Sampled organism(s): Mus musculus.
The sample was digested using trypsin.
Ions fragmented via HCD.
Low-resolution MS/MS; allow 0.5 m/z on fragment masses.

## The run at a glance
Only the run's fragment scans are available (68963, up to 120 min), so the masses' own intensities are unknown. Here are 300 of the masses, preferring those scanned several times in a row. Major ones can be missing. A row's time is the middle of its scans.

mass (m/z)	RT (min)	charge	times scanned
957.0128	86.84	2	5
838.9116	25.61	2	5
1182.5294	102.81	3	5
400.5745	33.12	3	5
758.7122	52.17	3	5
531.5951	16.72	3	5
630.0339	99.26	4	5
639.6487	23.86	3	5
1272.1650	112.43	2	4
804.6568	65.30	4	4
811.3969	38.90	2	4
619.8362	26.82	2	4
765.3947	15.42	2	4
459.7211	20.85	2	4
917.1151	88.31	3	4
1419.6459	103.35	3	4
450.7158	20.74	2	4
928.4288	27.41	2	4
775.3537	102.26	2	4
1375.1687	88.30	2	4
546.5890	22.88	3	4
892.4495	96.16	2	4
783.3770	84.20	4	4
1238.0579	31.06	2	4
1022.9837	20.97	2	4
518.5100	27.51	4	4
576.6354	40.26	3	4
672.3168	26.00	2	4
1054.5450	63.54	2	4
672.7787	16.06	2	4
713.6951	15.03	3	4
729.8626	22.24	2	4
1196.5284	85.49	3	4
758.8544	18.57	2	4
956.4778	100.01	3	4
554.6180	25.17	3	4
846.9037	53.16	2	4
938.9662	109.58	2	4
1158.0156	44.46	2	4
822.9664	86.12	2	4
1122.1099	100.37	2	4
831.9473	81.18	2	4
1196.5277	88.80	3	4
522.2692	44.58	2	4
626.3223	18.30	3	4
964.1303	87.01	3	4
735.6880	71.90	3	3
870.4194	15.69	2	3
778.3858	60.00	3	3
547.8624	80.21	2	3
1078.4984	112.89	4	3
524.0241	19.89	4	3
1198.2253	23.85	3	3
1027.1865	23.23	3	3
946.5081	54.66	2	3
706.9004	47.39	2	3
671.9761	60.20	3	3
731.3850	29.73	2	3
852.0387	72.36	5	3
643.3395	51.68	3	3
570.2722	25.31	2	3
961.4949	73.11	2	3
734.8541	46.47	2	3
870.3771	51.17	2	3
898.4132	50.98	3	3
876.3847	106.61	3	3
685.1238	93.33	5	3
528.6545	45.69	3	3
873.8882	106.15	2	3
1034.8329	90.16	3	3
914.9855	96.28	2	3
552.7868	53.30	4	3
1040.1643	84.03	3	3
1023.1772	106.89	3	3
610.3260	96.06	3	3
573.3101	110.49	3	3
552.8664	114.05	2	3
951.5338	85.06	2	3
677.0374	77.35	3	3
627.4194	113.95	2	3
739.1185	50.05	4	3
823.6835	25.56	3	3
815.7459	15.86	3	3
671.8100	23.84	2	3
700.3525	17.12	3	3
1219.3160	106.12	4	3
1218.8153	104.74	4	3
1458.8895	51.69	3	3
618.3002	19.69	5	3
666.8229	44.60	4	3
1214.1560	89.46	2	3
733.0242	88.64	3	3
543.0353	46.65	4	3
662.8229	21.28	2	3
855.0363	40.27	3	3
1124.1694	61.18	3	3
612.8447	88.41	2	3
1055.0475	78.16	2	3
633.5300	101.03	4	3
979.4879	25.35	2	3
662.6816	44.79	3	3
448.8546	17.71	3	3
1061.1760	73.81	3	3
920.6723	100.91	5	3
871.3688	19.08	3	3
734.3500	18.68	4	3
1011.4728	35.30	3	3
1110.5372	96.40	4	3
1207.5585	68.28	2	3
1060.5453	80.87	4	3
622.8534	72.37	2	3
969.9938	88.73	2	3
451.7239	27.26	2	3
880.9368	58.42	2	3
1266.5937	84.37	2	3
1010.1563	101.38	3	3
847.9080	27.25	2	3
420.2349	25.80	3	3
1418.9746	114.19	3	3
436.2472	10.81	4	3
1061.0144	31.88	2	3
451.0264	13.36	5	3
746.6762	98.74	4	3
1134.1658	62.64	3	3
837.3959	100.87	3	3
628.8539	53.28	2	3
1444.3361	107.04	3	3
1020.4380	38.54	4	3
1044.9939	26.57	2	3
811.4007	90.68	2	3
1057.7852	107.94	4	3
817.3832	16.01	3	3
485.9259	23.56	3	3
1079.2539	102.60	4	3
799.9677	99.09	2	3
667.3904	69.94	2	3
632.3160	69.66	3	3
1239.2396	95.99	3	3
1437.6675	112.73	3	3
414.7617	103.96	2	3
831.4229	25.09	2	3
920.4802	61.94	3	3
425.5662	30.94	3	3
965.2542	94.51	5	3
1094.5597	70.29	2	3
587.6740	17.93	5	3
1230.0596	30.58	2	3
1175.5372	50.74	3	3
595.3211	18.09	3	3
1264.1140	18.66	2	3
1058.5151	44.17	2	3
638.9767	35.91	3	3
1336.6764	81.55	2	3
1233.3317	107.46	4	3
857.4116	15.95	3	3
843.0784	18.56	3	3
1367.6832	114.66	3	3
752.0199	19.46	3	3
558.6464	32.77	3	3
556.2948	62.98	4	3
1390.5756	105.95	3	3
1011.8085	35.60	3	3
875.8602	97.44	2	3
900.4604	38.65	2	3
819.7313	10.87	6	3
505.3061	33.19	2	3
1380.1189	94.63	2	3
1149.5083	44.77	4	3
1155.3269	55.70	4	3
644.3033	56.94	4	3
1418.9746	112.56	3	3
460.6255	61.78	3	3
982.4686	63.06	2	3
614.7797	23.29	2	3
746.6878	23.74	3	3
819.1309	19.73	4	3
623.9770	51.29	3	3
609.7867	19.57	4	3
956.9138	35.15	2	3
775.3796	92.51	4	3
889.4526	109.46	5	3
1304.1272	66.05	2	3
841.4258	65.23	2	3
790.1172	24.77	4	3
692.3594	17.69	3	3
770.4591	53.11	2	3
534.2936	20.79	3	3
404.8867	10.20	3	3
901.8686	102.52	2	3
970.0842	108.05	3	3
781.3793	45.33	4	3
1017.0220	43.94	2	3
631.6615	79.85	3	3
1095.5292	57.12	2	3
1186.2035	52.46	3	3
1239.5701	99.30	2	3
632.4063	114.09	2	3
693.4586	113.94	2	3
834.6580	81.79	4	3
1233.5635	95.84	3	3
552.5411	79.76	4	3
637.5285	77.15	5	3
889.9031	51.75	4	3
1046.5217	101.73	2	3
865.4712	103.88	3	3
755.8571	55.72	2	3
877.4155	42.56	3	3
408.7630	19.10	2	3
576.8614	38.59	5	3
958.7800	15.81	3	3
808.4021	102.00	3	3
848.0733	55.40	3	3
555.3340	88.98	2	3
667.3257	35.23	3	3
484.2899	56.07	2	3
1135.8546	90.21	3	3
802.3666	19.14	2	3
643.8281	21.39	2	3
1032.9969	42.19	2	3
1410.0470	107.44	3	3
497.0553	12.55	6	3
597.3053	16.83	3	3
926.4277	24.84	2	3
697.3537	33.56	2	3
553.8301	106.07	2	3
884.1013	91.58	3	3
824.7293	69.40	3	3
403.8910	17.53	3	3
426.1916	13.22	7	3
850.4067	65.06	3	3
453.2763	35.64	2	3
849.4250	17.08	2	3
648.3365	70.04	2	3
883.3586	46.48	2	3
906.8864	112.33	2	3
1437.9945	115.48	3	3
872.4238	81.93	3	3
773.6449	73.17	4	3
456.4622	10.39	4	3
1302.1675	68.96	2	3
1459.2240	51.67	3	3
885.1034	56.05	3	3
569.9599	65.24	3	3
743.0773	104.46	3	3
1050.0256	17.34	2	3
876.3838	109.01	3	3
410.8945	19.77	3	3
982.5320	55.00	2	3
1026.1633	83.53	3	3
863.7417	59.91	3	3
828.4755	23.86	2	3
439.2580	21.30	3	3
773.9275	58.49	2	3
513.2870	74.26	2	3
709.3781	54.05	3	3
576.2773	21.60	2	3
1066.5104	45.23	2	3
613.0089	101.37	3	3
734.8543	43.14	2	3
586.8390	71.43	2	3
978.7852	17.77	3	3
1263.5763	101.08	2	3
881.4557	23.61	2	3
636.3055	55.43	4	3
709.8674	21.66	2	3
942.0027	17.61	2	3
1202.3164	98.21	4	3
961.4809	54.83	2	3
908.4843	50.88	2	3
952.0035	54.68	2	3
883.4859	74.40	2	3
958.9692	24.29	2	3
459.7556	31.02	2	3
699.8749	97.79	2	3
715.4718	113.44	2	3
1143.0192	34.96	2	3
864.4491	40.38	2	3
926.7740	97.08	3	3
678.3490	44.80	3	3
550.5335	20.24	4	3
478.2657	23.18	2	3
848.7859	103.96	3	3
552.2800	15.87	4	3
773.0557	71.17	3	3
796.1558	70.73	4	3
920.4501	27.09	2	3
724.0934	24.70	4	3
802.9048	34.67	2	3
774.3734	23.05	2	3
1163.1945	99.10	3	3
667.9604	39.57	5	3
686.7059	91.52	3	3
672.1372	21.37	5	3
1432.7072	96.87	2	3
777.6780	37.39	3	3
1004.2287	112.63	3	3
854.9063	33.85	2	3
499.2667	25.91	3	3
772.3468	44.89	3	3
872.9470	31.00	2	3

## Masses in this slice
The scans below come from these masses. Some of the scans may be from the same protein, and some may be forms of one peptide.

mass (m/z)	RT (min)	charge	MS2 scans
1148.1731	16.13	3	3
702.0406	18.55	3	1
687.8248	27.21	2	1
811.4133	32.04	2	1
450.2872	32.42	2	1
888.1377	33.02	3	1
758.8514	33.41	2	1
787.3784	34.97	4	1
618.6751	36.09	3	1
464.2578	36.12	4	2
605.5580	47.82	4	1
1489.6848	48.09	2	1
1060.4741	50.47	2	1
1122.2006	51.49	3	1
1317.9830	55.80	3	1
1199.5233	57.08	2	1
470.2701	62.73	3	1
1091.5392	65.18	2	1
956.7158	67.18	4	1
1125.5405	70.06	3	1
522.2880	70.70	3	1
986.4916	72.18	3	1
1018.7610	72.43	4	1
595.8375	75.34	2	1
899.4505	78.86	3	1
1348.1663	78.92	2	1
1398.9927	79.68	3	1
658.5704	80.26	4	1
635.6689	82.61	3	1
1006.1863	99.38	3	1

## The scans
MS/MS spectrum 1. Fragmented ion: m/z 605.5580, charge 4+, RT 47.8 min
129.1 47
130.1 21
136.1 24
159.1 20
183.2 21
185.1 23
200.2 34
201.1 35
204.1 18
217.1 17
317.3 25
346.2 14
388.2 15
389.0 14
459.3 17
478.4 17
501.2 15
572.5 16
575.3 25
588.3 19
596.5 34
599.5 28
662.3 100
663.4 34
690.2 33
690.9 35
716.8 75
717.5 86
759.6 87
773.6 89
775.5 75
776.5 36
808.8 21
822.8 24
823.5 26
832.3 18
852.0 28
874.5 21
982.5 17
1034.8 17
Shortlist: {"LSNADIHGVHSEN[Deamidated]GLVLSEELGK": "favoured, 80%"}
Source protein: OTU domain-containing protein 4 (Otud4, B2RRE7), if the peptide is right
Identified fragments: 204.1 y2; 317.3 y3; 159.1 y3²⁺; 575.3 y5; 662.3 y6; 775.5 y7; 388.2 y7²⁺; 874.5 y8; 201.1 b2; 501.2 b5; 459.3 b13³⁺; 716.8 b14²⁺; 478.4 b14³⁺; 773.6 b15²⁺; 822.8 b16²⁺; 129.1 y1-H2O; 183.2 b2-H2O; 663.4 y6 iso1; 776.5 y7 iso1

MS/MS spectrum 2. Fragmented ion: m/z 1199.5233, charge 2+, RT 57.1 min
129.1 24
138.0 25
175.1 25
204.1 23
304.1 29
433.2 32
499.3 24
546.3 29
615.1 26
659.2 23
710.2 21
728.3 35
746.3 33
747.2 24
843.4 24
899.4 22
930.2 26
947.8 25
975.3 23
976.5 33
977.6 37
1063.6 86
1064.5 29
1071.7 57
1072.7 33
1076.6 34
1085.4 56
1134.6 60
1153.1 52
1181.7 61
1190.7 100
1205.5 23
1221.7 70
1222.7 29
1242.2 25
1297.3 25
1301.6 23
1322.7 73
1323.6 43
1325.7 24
Shortlist: {"GSDEENLDSETSASTESLLEER": "secure, 99%"}
Source protein: Unconventional myosin-IXb (Myo9b, Q9QY06)
Identified fragments: 175.1 y1; 304.1 y2; 433.2 y3; 546.3 y4; 659.2 y5; 746.3 y6; 976.5 y8; 1063.6 y9; 1134.6 y10; 1221.7 y11; 1322.7 y12; 615.1 b6-NH3; 728.3 b7-NH3; 843.4 b8-NH3; 930.2 b9-NH3; 1190.7 p-H2O²⁺; 1064.5 y9 iso1; 1222.7 y11 iso1; 1323.6 y12 iso1

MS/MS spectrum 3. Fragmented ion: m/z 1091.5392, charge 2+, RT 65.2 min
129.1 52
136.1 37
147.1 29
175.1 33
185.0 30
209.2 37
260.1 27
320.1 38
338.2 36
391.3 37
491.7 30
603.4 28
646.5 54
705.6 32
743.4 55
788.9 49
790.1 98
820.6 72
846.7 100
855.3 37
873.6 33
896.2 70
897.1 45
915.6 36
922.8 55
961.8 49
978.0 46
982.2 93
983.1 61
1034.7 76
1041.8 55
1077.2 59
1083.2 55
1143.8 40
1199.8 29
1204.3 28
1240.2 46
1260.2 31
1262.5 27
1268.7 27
Shortlist: {"HAEPLHDLSFDNSDLVMLK with an M+1 precursor": "secure, 99%"}
Source protein: Integrator complex subunit 1 (Ints1, Q6P4S8)
Identified fragments: 147.1 y1; 260.1 y2; 391.3 y3; 603.4 y5; 1034.7 y9; 1268.7 y11; 922.8 y16²⁺; 209.2 b2; 338.2 b3; 1262.5 b11; 790.1 b14²⁺; 846.7 b15²⁺; 896.2 b16²⁺; 129.1 y1-H2O; 320.1 b3-H2O; 491.7 b9-H2O²⁺

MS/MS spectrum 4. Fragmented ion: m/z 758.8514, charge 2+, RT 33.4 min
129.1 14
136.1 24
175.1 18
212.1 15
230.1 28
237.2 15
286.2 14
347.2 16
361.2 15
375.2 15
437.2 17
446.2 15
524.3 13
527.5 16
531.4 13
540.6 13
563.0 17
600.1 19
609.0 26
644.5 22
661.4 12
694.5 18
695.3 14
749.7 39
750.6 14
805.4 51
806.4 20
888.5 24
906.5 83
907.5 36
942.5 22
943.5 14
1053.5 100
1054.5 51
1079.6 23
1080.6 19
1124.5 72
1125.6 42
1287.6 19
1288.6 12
Shortlist: {"GATYAFTGSHYWR": "secure, 99%"}
Source protein: Hemopexin (Hpx, Q91X72)
Identified fragments: 175.1 y1; 361.2 y2; 524.3 y3; 661.4 y4; 805.4 y6; 906.5 y7; 1053.5 y8; 527.5 y8²⁺; 1124.5 y9; 563.0 y9²⁺; 1287.6 y10; 644.5 y10²⁺; 129.1 b2; 230.1 b3; 888.5 y7-H2O; 212.1 b3-H2O; 375.2 b4-H2O; 446.2 b5-H2O; 749.7 p-H2O²⁺; 136.1 imm Y; 806.4 y6 iso1; 907.5 y7 iso1; 1054.5 y8 iso1; 1125.6 y9 iso1; 1288.6 y10 iso1

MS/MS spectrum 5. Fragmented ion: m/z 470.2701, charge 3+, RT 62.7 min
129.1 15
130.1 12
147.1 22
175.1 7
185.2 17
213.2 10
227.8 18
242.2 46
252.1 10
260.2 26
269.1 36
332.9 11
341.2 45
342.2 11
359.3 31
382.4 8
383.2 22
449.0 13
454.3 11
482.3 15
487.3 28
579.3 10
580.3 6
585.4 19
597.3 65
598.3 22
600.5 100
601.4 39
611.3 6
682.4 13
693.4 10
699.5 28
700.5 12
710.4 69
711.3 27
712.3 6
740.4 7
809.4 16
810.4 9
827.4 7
Shortlist: {"MHNVDLVLQVLK": "secure, 99%"}
Source protein: Abnormal spindle-like microcephaly-associated protein homolog (Aspm, Q8CJ27)
Identified fragments: 147.1 y1; 260.2 y2; 359.3 y3; 487.3 y4; 600.5 y5; 699.5 y6; 269.1 b2; 383.2 b3; 482.3 b4; 597.3 b5; 710.4 b6; 809.4 b7; 129.1 y1-H2O; 341.2 y3-H2O; 579.3 b5-H2O; 693.4 b6-NH3; 454.3 a4; 598.3 b5 iso1; 601.4 y5 iso1; 700.5 y6 iso1; 711.3 b6 iso1; 810.4 b7 iso1

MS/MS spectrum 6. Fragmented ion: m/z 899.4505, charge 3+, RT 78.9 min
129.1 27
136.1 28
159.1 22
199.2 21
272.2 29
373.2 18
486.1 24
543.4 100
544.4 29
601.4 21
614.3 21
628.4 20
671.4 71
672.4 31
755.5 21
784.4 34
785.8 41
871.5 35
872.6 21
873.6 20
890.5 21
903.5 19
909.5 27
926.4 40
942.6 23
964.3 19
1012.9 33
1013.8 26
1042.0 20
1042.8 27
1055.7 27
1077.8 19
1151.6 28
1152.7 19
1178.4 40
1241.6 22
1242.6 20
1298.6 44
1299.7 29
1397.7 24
Shortlist: {"GSGTALGGPLDPQFVGPSDASLGAPPSSR with an M+1 precursor": "probable, 90%"}
Source protein: FYVE, RhoGEF and PH domain-containing protein 1 (Fgd1, P52734)
Identified fragments: 543.4 y5; 272.2 y5²⁺; 614.3 y6; 671.4 y7; 784.4 y8; 871.5 y9; 942.6 y10; 1241.6 y13; 601.4 b8; 926.4 b11; 1151.6 b13; 1012.9 b22²⁺; 1042.0 b23²⁺; 909.5 b11-NH3; 1298.6 y14 or b14; 1397.7 y15 or b15; 672.4 y7 iso1; 872.6 y9 iso1; 1152.7 b13 iso1; 1242.6 y13 iso1

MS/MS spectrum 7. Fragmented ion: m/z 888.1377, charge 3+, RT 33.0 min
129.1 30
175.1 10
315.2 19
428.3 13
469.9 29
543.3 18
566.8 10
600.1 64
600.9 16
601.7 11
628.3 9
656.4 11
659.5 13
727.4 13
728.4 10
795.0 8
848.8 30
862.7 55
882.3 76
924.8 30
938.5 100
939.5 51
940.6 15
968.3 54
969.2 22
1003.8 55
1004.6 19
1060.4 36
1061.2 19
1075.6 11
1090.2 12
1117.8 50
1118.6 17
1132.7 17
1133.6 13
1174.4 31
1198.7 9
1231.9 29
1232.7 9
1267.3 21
Shortlist: {"KADIDLASGSSAVEGKGHPPTQILNR with an M+1 precursor": "secure, 99%"}
Source protein: OTU domain-containing protein 4 (Otud4, B2RRE7)
Identified fragments: 175.1 y1; 938.5 y8; 469.9 y8²⁺; 1075.6 y9; 1132.7 y10; 566.8 y10²⁺; 659.5 y12²⁺; 924.8 y18²⁺; 968.3 y19²⁺; 1003.8 y20²⁺; 1060.4 y21²⁺; 1117.8 y22²⁺; 1174.4 y23²⁺; 1231.9 y24²⁺; 1267.3 y25²⁺; 315.2 b3; 428.3 b4; 543.3 b5; 656.4 b6; 727.4 b7; 862.7 b18²⁺; 628.3 a6; 939.5 y8 iso1; 1133.6 y10 iso1

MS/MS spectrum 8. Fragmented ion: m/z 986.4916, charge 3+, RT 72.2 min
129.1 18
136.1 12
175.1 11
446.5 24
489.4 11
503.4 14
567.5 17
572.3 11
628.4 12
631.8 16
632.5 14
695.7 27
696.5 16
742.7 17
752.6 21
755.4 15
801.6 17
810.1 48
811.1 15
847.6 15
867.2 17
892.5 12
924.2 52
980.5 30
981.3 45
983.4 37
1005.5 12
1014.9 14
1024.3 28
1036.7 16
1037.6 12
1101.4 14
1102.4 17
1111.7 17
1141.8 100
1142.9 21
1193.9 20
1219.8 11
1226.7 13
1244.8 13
Shortlist: {"IGRYHQHLQEQLDLDLSPLEYMMK": "secure, 99%"}
Source protein: ATP-binding cassette sub-family F member 2 (Abcf2, Q99LE6)
Identified fragments: 572.3 y4; 1111.7 y9; 1226.7 y10; 1102.4 y18²⁺; 755.4 b6; 892.5 b7; 1005.5 b8; 503.4 b8²⁺; 567.5 b9²⁺; 631.8 b10²⁺; 695.7 b11²⁺; 752.6 b12²⁺; 810.1 b13²⁺; 924.2 b15²⁺; 1024.3 b17²⁺; 1193.9 b20²⁺; 129.1 y1-H2O; 1014.9 b17-H2O²⁺; 136.1 imm Y

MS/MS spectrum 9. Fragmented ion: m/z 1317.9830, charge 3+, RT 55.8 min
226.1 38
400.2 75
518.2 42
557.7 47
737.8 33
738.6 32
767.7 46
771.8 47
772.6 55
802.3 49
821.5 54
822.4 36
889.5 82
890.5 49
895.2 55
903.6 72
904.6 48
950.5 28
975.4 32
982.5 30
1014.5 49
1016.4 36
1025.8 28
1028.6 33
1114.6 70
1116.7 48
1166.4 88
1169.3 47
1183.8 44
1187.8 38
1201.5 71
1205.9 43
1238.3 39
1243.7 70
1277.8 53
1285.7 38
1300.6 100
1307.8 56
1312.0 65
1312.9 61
Shortlist: {"LLYEIQNRDEQAFPALSSSSVSQSPSQNSNACVPRK with an M+1 precursor": "uncertain, 45%"}
Source protein: OTU domain-containing protein 4 (Otud4, B2RRE7), if the peptide is right
Identified fragments: 400.2 y3; 1300.6 y12; 1025.8 y20²⁺; 1166.4 y23²⁺; 895.2 b15²⁺ or y17²⁺; 1312.0 p-H2O³⁺

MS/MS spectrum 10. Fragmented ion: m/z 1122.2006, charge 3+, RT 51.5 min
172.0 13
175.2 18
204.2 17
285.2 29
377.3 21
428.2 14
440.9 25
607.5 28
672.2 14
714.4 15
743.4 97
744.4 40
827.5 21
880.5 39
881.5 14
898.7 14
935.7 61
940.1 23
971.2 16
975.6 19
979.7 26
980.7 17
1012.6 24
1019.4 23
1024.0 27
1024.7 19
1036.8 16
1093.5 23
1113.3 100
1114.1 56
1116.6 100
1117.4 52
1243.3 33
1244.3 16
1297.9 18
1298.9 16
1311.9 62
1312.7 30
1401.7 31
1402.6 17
Shortlist: {"KERPISMINEASNYNMASDYAVHPMSPVGR": "probable, 90%"}
Source protein: Pleckstrin homology domain containing, family A member 5 (Plekha5, E9Q6H8)
Identified fragments: 175.2 y1; 428.2 y4; 743.4 y7; 880.5 y8; 440.9 y8²⁺; 979.7 y9; 1036.8 y28³⁺; 940.1 b16²⁺; 975.6 b17²⁺; 1019.4 b18²⁺; 1243.3 b22²⁺; 1311.9 b23²⁺; 607.5 b5-NH3 or y11²⁺; 1116.6 p-H2O³⁺; 744.4 y7 iso1; 881.5 y8 iso1; 980.7 y9 iso1

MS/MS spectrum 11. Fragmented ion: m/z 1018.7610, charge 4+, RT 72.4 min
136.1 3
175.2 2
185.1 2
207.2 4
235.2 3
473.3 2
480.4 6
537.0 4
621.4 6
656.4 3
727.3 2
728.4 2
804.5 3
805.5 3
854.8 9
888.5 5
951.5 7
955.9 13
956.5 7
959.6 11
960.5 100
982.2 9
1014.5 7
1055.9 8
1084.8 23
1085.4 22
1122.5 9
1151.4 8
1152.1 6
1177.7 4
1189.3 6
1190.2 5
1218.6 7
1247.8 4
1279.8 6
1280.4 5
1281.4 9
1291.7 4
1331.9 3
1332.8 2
Shortlist: {"FSPSSNSISSTSNLTPTFRPSSSIQQMEIPLKPAYDR with an M+1 precursor": "probable, 85%"}
Source protein: Protein TANC2 (Tanc2, A2A690)
Identified fragments: 175.2 y1; 621.4 y5; 959.6 y8; 480.4 y8²⁺; 537.0 y9²⁺; 982.2 y17²⁺; 1281.4 y22²⁺; 1331.9 y23²⁺; 1055.9 y28³⁺; 1084.8 y29³⁺; 1122.5 y30³⁺; 235.2 b2; 207.2 a2; 854.8 y22³⁺ or b17²⁺; 136.1 imm Y

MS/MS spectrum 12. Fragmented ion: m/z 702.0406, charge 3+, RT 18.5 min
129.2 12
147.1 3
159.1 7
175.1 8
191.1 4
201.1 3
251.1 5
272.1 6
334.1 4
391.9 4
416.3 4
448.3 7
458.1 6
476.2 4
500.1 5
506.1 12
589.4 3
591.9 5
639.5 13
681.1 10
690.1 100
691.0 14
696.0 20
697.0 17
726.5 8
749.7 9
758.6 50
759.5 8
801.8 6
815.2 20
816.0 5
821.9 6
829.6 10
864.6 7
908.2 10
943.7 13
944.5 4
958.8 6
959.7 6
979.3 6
Shortlist: {"STTWLHPVTGEAVVTGHRR": "secure, 99%"}
Source protein: Pleckstrin homology domain containing, family A member 5 (Plekha5, E9Q6H8)
Identified fragments: 175.1 y1; 591.9 y11²⁺; 690.1 y13²⁺; 758.6 y14²⁺; 506.1 y14³⁺; 815.2 y15²⁺; 908.2 y16²⁺; 958.8 y17²⁺; 639.5 y17³⁺; 476.2 b4; 589.4 b5; 726.5 b6; 681.1 y13-H2O²⁺; 749.7 y14-H2O²⁺; 272.1 b3-H2O; 458.1 b4-H2O; 696.0 p-H2O³⁺; 159.1 imm W

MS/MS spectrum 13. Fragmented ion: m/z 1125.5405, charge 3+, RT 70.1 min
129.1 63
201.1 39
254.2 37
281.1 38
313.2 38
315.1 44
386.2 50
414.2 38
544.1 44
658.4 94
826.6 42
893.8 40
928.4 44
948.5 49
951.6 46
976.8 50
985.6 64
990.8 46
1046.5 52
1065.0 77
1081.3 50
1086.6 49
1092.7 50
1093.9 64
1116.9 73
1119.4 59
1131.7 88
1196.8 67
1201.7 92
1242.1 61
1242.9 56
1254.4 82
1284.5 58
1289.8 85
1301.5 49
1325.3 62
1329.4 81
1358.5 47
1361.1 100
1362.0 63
Shortlist: {"GEAGVLQAAADMGLATQQQEGATNASHTFSSVAR": "uncertain, 60%"}
Source protein: Kelch domain-containing protein 7A (Klhdc7a, A2APT9), if the peptide is right
Identified fragments: 1046.5 y20²⁺; 1196.8 y23²⁺; 1254.4 y24²⁺; 1289.8 y25²⁺; 1325.3 y26²⁺; 1361.1 y27²⁺; 315.1 b4; 414.2 b5; 1284.5 b14; 985.6 b20²⁺

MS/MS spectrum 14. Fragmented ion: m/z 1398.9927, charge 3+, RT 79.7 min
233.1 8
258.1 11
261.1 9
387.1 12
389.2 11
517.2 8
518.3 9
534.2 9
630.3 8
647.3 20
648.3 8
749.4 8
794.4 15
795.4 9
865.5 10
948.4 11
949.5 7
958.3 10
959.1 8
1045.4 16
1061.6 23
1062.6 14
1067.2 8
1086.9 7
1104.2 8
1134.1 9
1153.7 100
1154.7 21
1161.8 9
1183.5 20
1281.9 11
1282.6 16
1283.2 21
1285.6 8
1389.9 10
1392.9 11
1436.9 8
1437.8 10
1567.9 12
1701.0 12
Shortlist: {"LFQEEFPGIPYPPDAAVECHRGECQSEGVLFFQGNRK": "probable, 90%"}
Source protein: Hemopexin (Hpx, Q91X72)
Identified fragments: 749.4 y6; 1437.8 y26²⁺; 1567.9 y28²⁺; 1183.5 y32³⁺; 261.1 b2; 389.2 b3; 518.3 b4; 647.3 b5; 794.4 b6; 948.4 b8; 1061.6 b9; 1153.7 y20-H2O²⁺; 630.3 b5-NH3; 233.1 a2; 1283.2 y23²⁺ or b23-H2O²⁺; 1392.9 p-H2O³⁺; 648.3 b5 iso1; 795.4 b6 iso1; 949.5 b8 iso1; 1062.6 b9 iso1

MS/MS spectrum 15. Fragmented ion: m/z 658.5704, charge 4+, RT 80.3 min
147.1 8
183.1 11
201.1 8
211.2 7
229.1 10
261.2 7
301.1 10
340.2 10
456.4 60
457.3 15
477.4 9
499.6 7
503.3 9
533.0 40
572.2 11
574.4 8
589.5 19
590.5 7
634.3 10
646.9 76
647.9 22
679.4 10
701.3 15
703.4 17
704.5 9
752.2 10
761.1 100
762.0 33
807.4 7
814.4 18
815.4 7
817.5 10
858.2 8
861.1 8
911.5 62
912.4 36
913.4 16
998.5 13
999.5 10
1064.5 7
Against scan 8, the neutral mass is about 326.20 Da lighter. Shared peaks include that scan's y4. Shifted by that mass, divided by the ion's charge: scan 8's b8 to 679.4 (b5 here), b8²⁺ to 340.2 (b5²⁺ here), b11²⁺ to 533.0 (b8²⁺ here), b12²⁺ to 589.5 (b9²⁺ here), b13²⁺ to 646.9 (b10²⁺ here).
Shortlist: {"YHQHLQEQLDLDLSPLEYMMK": "secure, 99%"}
Source protein: ATP-binding cassette sub-family F member 2 (Abcf2, Q99LE6)
Identified fragments: 147.1 y1; 572.2 y4; 701.3 y5; 814.4 y6; 911.5 y7; 456.4 y7²⁺; 998.5 y8; 499.6 y8²⁺; 301.1 b2; 679.4 b5; 340.2 b5²⁺; 807.4 b6; 1064.5 b8; 533.0 b8²⁺; 589.5 b9²⁺; 646.9 b10²⁺; 703.4 b11²⁺; 761.1 b12²⁺; 817.5 b13²⁺; 861.1 b14²⁺; 574.4 b14³⁺; 261.2 y2-NH3; 752.2 b12-H2O²⁺; 815.4 y6 iso1; 912.4 y7 iso1; 999.5 y8 iso1

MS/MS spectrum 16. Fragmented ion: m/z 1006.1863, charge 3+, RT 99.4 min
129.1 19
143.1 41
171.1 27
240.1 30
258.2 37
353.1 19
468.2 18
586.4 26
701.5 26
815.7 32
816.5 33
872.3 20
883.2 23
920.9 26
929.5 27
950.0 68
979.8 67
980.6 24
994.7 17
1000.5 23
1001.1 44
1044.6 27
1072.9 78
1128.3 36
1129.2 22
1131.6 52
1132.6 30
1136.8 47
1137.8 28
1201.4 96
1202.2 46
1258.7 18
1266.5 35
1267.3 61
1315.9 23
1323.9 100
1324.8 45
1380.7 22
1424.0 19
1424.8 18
Shortlist: {"SAVEQLCLAESARPRMTVEEQLERIR with an M+2 precursor": "outside chance, 30%", "SAVEQLCLAESARPRMTVEEQ[Deamidated]LERIR with an M+1 precursor": "outside chance, 20%", "SAVEQ[Deamidated]LCLAESARPRMTVEEQLERIR with an M+1 precursor": "outside chance, 15%"}
Deamidation and a 13C precursor both add about 1 Da.
Source protein: Pleckstrin homology domain containing, family A member 5 (Plekha5, E9Q6H8), if the peptide is right
Identified fragments under the best match: 586.4 y9²⁺; 258.2 b3; 1044.6 b10; 1131.6 b11; 872.3 b16²⁺; 240.1 b3-H2O; 816.5 a8; 1132.6 b11 iso1

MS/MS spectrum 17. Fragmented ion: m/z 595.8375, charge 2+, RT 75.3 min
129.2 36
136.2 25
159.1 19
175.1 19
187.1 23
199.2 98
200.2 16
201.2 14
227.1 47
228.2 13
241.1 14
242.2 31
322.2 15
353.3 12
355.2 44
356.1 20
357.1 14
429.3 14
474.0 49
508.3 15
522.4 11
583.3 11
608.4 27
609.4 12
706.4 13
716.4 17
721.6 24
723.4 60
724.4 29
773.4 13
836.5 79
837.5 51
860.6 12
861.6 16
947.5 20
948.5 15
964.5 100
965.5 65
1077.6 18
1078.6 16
Shortlist: {"ILQLQSWFR": "secure, 99%"}
Source protein: Unconventional myosin-IXb (Myo9b, Q9QY06)
Identified fragments: 175.1 y1; 322.2 y2; 508.3 y3; 723.4 y5; 836.5 y6; 964.5 y7; 1077.6 y8; 227.1 b2; 355.2 b3; 706.4 y5-NH3; 353.3 y5-H2O²⁺; 947.5 y7-NH3; 199.2 a2; 159.1 imm W; 724.4 y5 iso1; 837.5 y6 iso1; 948.5 y7-NH3 iso1; 965.5 y7 iso1

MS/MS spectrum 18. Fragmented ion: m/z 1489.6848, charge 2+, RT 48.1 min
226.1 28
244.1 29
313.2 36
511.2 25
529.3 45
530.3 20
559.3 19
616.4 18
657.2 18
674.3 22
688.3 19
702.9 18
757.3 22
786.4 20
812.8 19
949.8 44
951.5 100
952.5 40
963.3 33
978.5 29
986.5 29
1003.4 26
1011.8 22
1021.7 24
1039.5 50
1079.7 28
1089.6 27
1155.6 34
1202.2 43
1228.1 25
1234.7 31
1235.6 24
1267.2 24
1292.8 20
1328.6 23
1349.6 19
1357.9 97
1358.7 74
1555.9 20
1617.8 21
Shortlist: {"YTPQSPTYTPSSPSYSPSSPSYSPTSPK": "probable, 90%"}
Source protein: DNA-directed RNA polymerase II subunit RPB1 (Polr2a, P08775)
Identified fragments: 244.1 y2; 529.3 y5; 616.4 y6; 963.3 y9; 1234.7 y12; 786.4 y15²⁺; 1357.9 y26²⁺; 674.3 b6; 1039.5 b9; 226.1 y2-H2O; 313.2 y3-H2O; 511.2 y5-H2O; 559.3 b5-H2O; 657.2 b6-NH3; 757.3 b7-H2O; 530.3 y5 iso1; 1235.6 y12 iso1

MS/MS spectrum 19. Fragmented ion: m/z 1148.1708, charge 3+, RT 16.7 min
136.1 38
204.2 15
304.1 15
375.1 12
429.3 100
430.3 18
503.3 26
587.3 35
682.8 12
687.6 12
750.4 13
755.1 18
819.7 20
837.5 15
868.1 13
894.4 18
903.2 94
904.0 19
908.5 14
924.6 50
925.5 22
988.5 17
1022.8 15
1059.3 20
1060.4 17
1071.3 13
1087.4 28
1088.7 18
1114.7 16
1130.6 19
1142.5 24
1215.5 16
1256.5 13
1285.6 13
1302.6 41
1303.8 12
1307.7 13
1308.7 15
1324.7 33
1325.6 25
Shortlist: {"ASYSSGYQSHQGQQQPYNQSQYSSYGTPQGK with an M+1 precursor": "uncertain, 50%", "ASYSSGYQSHQGQQQ[Deamidated]PYNQSQYSSYGTPQGK": "outside chance, 10%", "ASYSSGYQSHQGQQQPYN[Deamidated]QSQYSSYGTPQGK": "outside chance, 5%", "ASYSSGYQSHQGQQQPYNQ[Deamidated]SQYSSYGTPQGK": "outside chance, 5%"}
Source protein: Interleukin enhancer-binding factor 3 (Ilf3, Q9Z1X4), if the peptide is right
Identified fragments under the best match: 204.2 y2; 429.3 y4; 587.3 y6; 750.4 y7; 837.5 y8; 924.6 y9; 1087.4 y10; 1215.5 y11; 1302.6 y12; 903.2 y16²⁺; 1256.5 y22²⁺; 819.7 b15²⁺; 868.1 b16²⁺; 1285.6 y12-NH3; 304.1 b3-H2O; 136.1 imm Y; 430.3 y4 iso1; 925.5 y9 iso1; 1303.8 y12 iso1

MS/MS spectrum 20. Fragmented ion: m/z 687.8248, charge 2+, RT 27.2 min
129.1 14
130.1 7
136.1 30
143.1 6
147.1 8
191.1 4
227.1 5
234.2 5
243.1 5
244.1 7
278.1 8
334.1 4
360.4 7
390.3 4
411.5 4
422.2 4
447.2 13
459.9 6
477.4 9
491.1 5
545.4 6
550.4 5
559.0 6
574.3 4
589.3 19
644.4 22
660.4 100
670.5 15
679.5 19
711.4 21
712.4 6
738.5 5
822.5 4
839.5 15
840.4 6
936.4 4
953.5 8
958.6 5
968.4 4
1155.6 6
Shortlist: {"[Gln->pyro-Glu]-QFYNQTYGSRK": "secure, 99%"}
Source protein: OTU domain-containing protein 4 (Otud4, B2RRE7)
Identified fragments: 147.1 y1; 390.3 y3; 447.2 y4; 711.4 y6; 839.5 y7; 953.5 y8; 477.4 y8²⁺; 559.0 y9²⁺; 422.2 b3; 129.1 y1-H2O; 822.5 y7-NH3; 936.4 y8-NH3; 968.4 b8-NH3; 136.1 imm Y; 712.4 y6 iso1; 840.4 y7 iso1

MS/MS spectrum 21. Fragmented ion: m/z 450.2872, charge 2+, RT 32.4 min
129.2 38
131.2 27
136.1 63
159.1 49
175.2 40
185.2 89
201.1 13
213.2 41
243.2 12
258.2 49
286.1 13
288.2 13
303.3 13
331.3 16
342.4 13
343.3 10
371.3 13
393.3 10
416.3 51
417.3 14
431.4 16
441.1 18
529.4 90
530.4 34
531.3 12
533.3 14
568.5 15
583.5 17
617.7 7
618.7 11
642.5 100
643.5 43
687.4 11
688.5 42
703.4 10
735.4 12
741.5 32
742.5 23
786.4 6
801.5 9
Shortlist: {"SAVLIIQR": "secure, 99%"}
Source protein: Abnormal spindle-like microcephaly-associated protein homolog (Aspm, Q8CJ27)
Identified fragments: 175.2 y1; 303.3 y2; 416.3 y3; 529.4 y4; 642.5 y5; 741.5 y6; 159.1 b2; 258.2 b3; 371.3 b4; 286.1 y2-NH3; 131.2 a2; 441.1 p-H2O²⁺; 417.3 y3 iso1; 530.4 y4 iso1; 643.5 y5 iso1

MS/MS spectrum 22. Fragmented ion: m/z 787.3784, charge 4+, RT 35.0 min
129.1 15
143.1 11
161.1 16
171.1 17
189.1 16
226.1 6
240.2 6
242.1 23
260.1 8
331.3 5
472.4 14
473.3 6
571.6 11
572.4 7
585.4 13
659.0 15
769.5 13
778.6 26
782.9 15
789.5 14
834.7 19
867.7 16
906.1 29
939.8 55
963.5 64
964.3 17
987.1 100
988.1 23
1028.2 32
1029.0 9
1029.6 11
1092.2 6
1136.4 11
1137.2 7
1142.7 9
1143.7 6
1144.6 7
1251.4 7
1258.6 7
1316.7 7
Shortlist: {"STAATDVNGFKPSGSENPKNN[Deamidated]GNSADLPLSR": "uncertain, 60%", "STAATDVNGFKPSGSENPKN[Deamidated]NGNSADLPLSR": "outside chance, 15%"}
Same sequence; the site is what is uncertain.
Source protein: OTU domain-containing protein 4 (Otud4, B2RRE7), if the peptide is right
Identified fragments under the best match: 472.4 y4; 585.4 y5; 1029.6 y10; 1144.6 y11; 1028.2 y20²⁺; 1092.2 y21²⁺; 1251.4 y24²⁺; 834.7 y24³⁺; 867.7 y25³⁺; 906.1 y26³⁺; 939.8 y27³⁺; 963.5 y28³⁺; 987.1 y29³⁺; 189.1 b2; 260.1 b3; 331.3 b4; 171.1 b2-H2O; 242.1 b3-H2O; 1316.7 b14-NH3; 161.1 a2; 789.5 a9; 1136.4 b23-H2O²⁺ or b23-NH3²⁺; 782.9 p-H2O⁴⁺

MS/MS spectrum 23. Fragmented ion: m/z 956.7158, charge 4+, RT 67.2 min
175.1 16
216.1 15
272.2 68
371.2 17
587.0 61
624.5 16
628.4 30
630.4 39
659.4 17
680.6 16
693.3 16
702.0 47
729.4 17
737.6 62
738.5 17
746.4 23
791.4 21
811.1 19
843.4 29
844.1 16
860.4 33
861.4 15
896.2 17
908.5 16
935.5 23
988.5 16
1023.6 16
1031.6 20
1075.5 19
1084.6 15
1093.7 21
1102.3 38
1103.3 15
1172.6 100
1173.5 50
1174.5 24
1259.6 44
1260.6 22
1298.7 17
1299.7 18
Shortlist: {"LLYEIQNRDEQAFPALSSSSVSQSPSQNSNACVPR with an M+1 precursor": "probable, 85%"}
Source protein: OTU domain-containing protein 4 (Otud4, B2RRE7)
Identified fragments: 175.1 y1; 272.2 y2; 371.2 y3; 659.4 y6; 746.4 y7; 860.4 y8; 988.5 y9; 1075.5 y10; 1172.6 y11; 587.0 y11²⁺; 1259.6 y12; 630.4 y12²⁺; 702.0 b11²⁺; 737.6 b12²⁺; 811.1 b13²⁺; 843.4 y8-NH3; 1102.3 y22²⁺ or y31³⁺; 861.4 y8 iso1; 1173.5 y11 iso1; 1260.6 y12 iso1

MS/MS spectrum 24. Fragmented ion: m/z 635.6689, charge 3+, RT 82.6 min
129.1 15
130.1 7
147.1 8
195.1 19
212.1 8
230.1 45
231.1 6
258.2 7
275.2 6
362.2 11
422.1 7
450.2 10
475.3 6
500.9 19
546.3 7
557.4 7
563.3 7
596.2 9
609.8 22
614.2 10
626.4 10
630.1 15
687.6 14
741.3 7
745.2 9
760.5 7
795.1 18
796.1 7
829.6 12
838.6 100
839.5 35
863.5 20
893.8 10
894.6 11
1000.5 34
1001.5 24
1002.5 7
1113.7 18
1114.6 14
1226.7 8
Shortlist: {"TQSTNFLIHCLTALSQK": "secure, 99%"}
Source protein: Unconventional myosin-IXb (Myo9b, Q9QY06)
Identified fragments: 147.1 y1; 275.2 y2; 362.2 y3; 475.3 y4; 546.3 y5; 760.5 y7; 863.5 y8; 1000.5 y9; 500.9 y9²⁺; 1113.7 y10; 557.4 y10²⁺; 1226.7 y11; 614.2 y11²⁺; 687.6 y12²⁺; 795.1 y14²⁺; 838.6 y15²⁺; 230.1 b2; 258.2 y2-NH3; 829.6 y15-H2O²⁺; 212.1 b2-H2O; 129.1 y1-H2O or y2-H2O²⁺; 1001.5 y9 iso1; 1114.6 y10 iso1

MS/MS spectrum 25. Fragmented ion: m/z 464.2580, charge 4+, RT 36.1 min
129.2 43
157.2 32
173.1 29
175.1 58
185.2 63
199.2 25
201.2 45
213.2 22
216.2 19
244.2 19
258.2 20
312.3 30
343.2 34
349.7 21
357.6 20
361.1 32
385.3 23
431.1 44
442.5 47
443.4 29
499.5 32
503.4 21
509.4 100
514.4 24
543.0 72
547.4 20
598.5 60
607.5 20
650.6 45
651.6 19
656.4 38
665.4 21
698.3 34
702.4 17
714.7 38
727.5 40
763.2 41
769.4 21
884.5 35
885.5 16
Shortlist: {"LASAVLSQSLDLSEKHR": "secure, 99%"}
Source protein: Unconventional myosin-IXb (Myo9b, Q9QY06)
Identified fragments: 175.1 y1; 312.3 y2; 656.4 y5; 769.4 y6; 385.3 y6²⁺; 884.5 y7; 499.5 y8²⁺; 543.0 y9²⁺; 650.6 y11²⁺; 185.2 b2; 343.2 b4; 244.2 a3; 157.2 a2 or y1-H2O; 885.5 y7 iso1

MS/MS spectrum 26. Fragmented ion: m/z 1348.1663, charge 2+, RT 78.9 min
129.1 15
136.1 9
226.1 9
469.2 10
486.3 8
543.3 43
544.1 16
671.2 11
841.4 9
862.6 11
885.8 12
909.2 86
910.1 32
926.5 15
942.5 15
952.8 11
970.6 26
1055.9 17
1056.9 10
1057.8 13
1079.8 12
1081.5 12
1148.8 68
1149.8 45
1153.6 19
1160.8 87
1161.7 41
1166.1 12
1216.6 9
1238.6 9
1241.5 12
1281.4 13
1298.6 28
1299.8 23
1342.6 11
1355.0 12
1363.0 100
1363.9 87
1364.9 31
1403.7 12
Shortlist: {"GSGTALGGPLDPQFVGPSDASLGAPPSSR": "probable, 90%"}
Source protein: FYVE, RhoGEF and PH domain-containing protein 1 (Fgd1, P52734)
Identified fragments: 543.3 y5; 942.5 y10; 1241.5 y13; 926.5 b11; 469.2 b6-H2O; 1298.6 y14 or b14; 544.1 y5 iso1

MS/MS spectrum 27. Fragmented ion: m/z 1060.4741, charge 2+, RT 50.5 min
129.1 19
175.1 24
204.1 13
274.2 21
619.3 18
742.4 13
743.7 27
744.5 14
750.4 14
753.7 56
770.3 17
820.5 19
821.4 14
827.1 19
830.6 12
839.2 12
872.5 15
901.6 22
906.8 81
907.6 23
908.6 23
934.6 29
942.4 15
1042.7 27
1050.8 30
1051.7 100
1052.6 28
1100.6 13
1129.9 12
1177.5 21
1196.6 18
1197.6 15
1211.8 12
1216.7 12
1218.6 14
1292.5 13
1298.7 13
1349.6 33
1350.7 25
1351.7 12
Shortlist: {"ATMNNTHGDQDLAMLCEVR with an M+1 precursor": "secure, 99%"}
Source protein: Coiled-coil domain-containing protein 77 (Ccdc77, Q9CZH8)
Identified fragments: 175.1 y1; 274.2 y2; 619.3 y5; 750.4 y6; 821.4 y7; 934.6 y8; 1177.5 y10; 1292.5 y11; 1349.6 y12; 770.3 b7; 942.4 b9; 1050.8 p-H2O²⁺; 1350.7 y12 iso1

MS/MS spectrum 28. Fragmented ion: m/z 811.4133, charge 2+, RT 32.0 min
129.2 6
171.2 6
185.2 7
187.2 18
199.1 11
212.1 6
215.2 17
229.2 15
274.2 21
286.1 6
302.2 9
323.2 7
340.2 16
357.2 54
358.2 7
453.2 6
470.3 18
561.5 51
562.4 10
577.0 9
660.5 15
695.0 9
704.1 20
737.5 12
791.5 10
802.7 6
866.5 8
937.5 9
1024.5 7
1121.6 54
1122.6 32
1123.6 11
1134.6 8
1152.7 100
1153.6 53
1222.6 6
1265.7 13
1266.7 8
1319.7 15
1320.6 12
Shortlist: {"NNQLPTYTQSLQSK": "probable, 90%"}
Source protein: Retroelement silencing factor 1 (Resf1, Q5DTW7)
Identified fragments: 562.4 y5; 791.5 y7; 1152.7 y10; 577.0 y10²⁺; 1265.7 y11; 229.2 b2; 357.2 b3; 470.3 b4; 129.2 y1-H2O; 937.5 y8-NH3; 1134.6 y10-H2O; 212.1 b2-NH3; 340.2 b3-NH3; 453.2 b4-NH3; 358.2 b3 iso1; 1153.6 y10 iso1; 1266.7 y11 iso1

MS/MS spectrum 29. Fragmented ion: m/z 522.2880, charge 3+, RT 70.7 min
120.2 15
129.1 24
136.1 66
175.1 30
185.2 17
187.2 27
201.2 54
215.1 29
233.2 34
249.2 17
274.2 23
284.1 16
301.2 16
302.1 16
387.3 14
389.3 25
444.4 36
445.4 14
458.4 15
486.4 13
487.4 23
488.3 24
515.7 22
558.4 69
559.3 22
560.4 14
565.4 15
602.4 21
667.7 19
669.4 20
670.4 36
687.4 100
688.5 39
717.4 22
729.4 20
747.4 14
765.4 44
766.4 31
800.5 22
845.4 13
Shortlist: {"FIQVNYLENGIVR": "secure, 99%"}
Source protein: Unconventional myosin-IXb (Myo9b, Q9QY06)
Identified fragments: 175.1 y1; 274.2 y2; 387.3 y3; 444.4 y4; 558.4 y5; 687.4 y6; 800.5 y7; 389.3 b3; 488.3 b4; 602.4 b5; 765.4 b6; 669.4 y6-H2O; 233.2 a2; 120.2 imm F; 136.1 imm Y; 445.4 y4 iso1; 559.3 y5 iso1; 688.5 y6 iso1

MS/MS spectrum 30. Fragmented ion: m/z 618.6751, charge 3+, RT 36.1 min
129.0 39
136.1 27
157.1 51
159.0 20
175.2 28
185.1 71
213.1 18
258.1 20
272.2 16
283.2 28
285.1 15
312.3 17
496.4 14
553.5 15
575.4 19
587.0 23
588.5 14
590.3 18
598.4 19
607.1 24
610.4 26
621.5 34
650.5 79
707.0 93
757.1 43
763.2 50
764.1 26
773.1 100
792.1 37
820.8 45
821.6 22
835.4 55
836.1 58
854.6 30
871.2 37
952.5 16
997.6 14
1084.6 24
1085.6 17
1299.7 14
Same neutral mass as scan 25, at another charge and at about the same time. Recurring here: that scan's b2, y1, y2 and y11²⁺.
Shortlist: {"LASAVLSQSLDLSEKHR": "secure, 99%"}
Source protein: Unconventional myosin-IXb (Myo9b, Q9QY06)
Identified fragments: 175.2 y1; 312.3 y2; 285.1 y4²⁺; 997.6 y8; 1084.6 y9; 607.1 y10²⁺; 1299.7 y11; 650.5 y11²⁺; 707.0 y12²⁺; 792.1 y14²⁺; 835.4 y15²⁺; 871.2 y16²⁺; 185.1 b2; 272.2 b3; 763.2 b15-H2O²⁺; 157.1 a2 or y1-H2O

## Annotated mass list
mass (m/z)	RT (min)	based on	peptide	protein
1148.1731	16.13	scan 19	ASYSSGYQSHQGQQQPYNQSQYSSYGTPQGK with an M+1 precursor (only a guess)	Ilf3, if the peptide is right
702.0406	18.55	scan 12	STTWLHPVTGEAVVTGHRR	Plekha5
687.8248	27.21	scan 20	[Gln->pyro-Glu]-QFYNQTYGSRK	Otud4
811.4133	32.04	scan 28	NNQLPTYTQSLQSK	Resf1
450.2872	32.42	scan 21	SAVLIIQR	Aspm
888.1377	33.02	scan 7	KADIDLASGSSAVEGKGHPPTQILNR with an M+1 precursor	Otud4
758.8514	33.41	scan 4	GATYAFTGSHYWR	Hpx
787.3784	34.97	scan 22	STAATDVNGFKPSGSENPKNN[Deamidated]GNSADLPLSR (uncertain)	Otud4, if the peptide is right
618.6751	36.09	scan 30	LASAVLSQSLDLSEKHR	Myo9b
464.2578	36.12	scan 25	LASAVLSQSLDLSEKHR	Myo9b
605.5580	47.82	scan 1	LSNADIHGVHSEN[Deamidated]GLVLSEELGK (uncertain)	Otud4, if the peptide is right
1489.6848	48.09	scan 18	YTPQSPTYTPSSPSYSPSSPSYSPTSPK	Polr2a
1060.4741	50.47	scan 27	ATMNNTHGDQDLAMLCEVR with an M+1 precursor	Ccdc77
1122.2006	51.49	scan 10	KERPISMINEASNYNMASDYAVHPMSPVGR	Plekha5
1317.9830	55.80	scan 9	LLYEIQNRDEQAFPALSSSSVSQSPSQNSNACVPRK with an M+1 precursor (only a guess)	Otud4, if the peptide is right
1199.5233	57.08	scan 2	GSDEENLDSETSASTESLLEER	Myo9b
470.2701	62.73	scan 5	MHNVDLVLQVLK	Aspm
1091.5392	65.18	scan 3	HAEPLHDLSFDNSDLVMLK with an M+1 precursor	Ints1
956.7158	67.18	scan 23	LLYEIQNRDEQAFPALSSSSVSQSPSQNSNACVPR with an M+1 precursor	Otud4
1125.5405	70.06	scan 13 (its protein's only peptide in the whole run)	GEAGVLQAAADMGLATQQQEGATNASHTFSSVAR (uncertain)	Klhdc7a, if the peptide is right (rests on one peptide)
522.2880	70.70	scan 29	FIQVNYLENGIVR	Myo9b
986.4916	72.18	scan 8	IGRYHQHLQEQLDLDLSPLEYMMK	Abcf2
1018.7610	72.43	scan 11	FSPSSNSISSTSNLTPTFRPSSSIQQMEIPLKPAYDR with an M+1 precursor	Tanc2
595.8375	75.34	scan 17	ILQLQSWFR	Myo9b
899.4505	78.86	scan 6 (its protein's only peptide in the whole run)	GSGTALGGPLDPQFVGPSDASLGAPPSSR with an M+1 precursor	Fgd1 (rests on one peptide)
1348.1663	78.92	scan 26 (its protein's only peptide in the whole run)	GSGTALGGPLDPQFVGPSDASLGAPPSSR	Fgd1 (rests on one peptide)
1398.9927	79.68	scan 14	LFQEEFPGIPYPPDAAVECHRGECQSEGVLFFQGNRK	Hpx
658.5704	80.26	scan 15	YHQHLQEQLDLDLSPLEYMMK	Abcf2
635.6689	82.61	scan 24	TQSTNFLIHCLTALSQK	Myo9b
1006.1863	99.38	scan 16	SAVEQLCLAESARPRMTVEEQLERIR with an M+2 precursor (only a guess)	Plekha5, if the peptide is right

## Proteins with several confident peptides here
- Scans 2, 17, 24, 25, 29 and 30: 5 peptides of Unconventional myosin-IXb (Myo9b, Q9QY06). These scans cover residues 246-262, 299-311, 960-968, 1294-1310 and 1948-1969 of its 2114 residues.
- Scans 4 and 14: 2 peptides of Hemopexin (Hpx, Q91X72). These scans cover residues 130-166 and 270-282 of its 460 residues.
- Scans 5 and 21: 2 peptides of Abnormal spindle-like microcephaly-associated protein homolog (Aspm, Q8CJ27). These scans cover residues 974-985 and 2699-2706 of its 3122 residues.
- Scans 7, 20 and 23: 3 peptides of OTU domain-containing protein 4 (Otud4, B2RRE7). These scans cover residues 457-491, 939-964 and 1034-1044 of its 1107 residues. Scans 1, 9 and 22 may belong here too.
- Scans 8 and 15: 2 peptides of ATP-binding cassette sub-family F member 2 (Abcf2, Q99LE6). These scans cover residues 467-490 of its 628 residues.
- Scans 10 and 12: 2 peptides of Pleckstrin homology domain containing, family A member 5 (Plekha5, E9Q6H8). These scans cover residues 36-54 and 116-145 of its 1269 residues. Scan 16 may belong here too.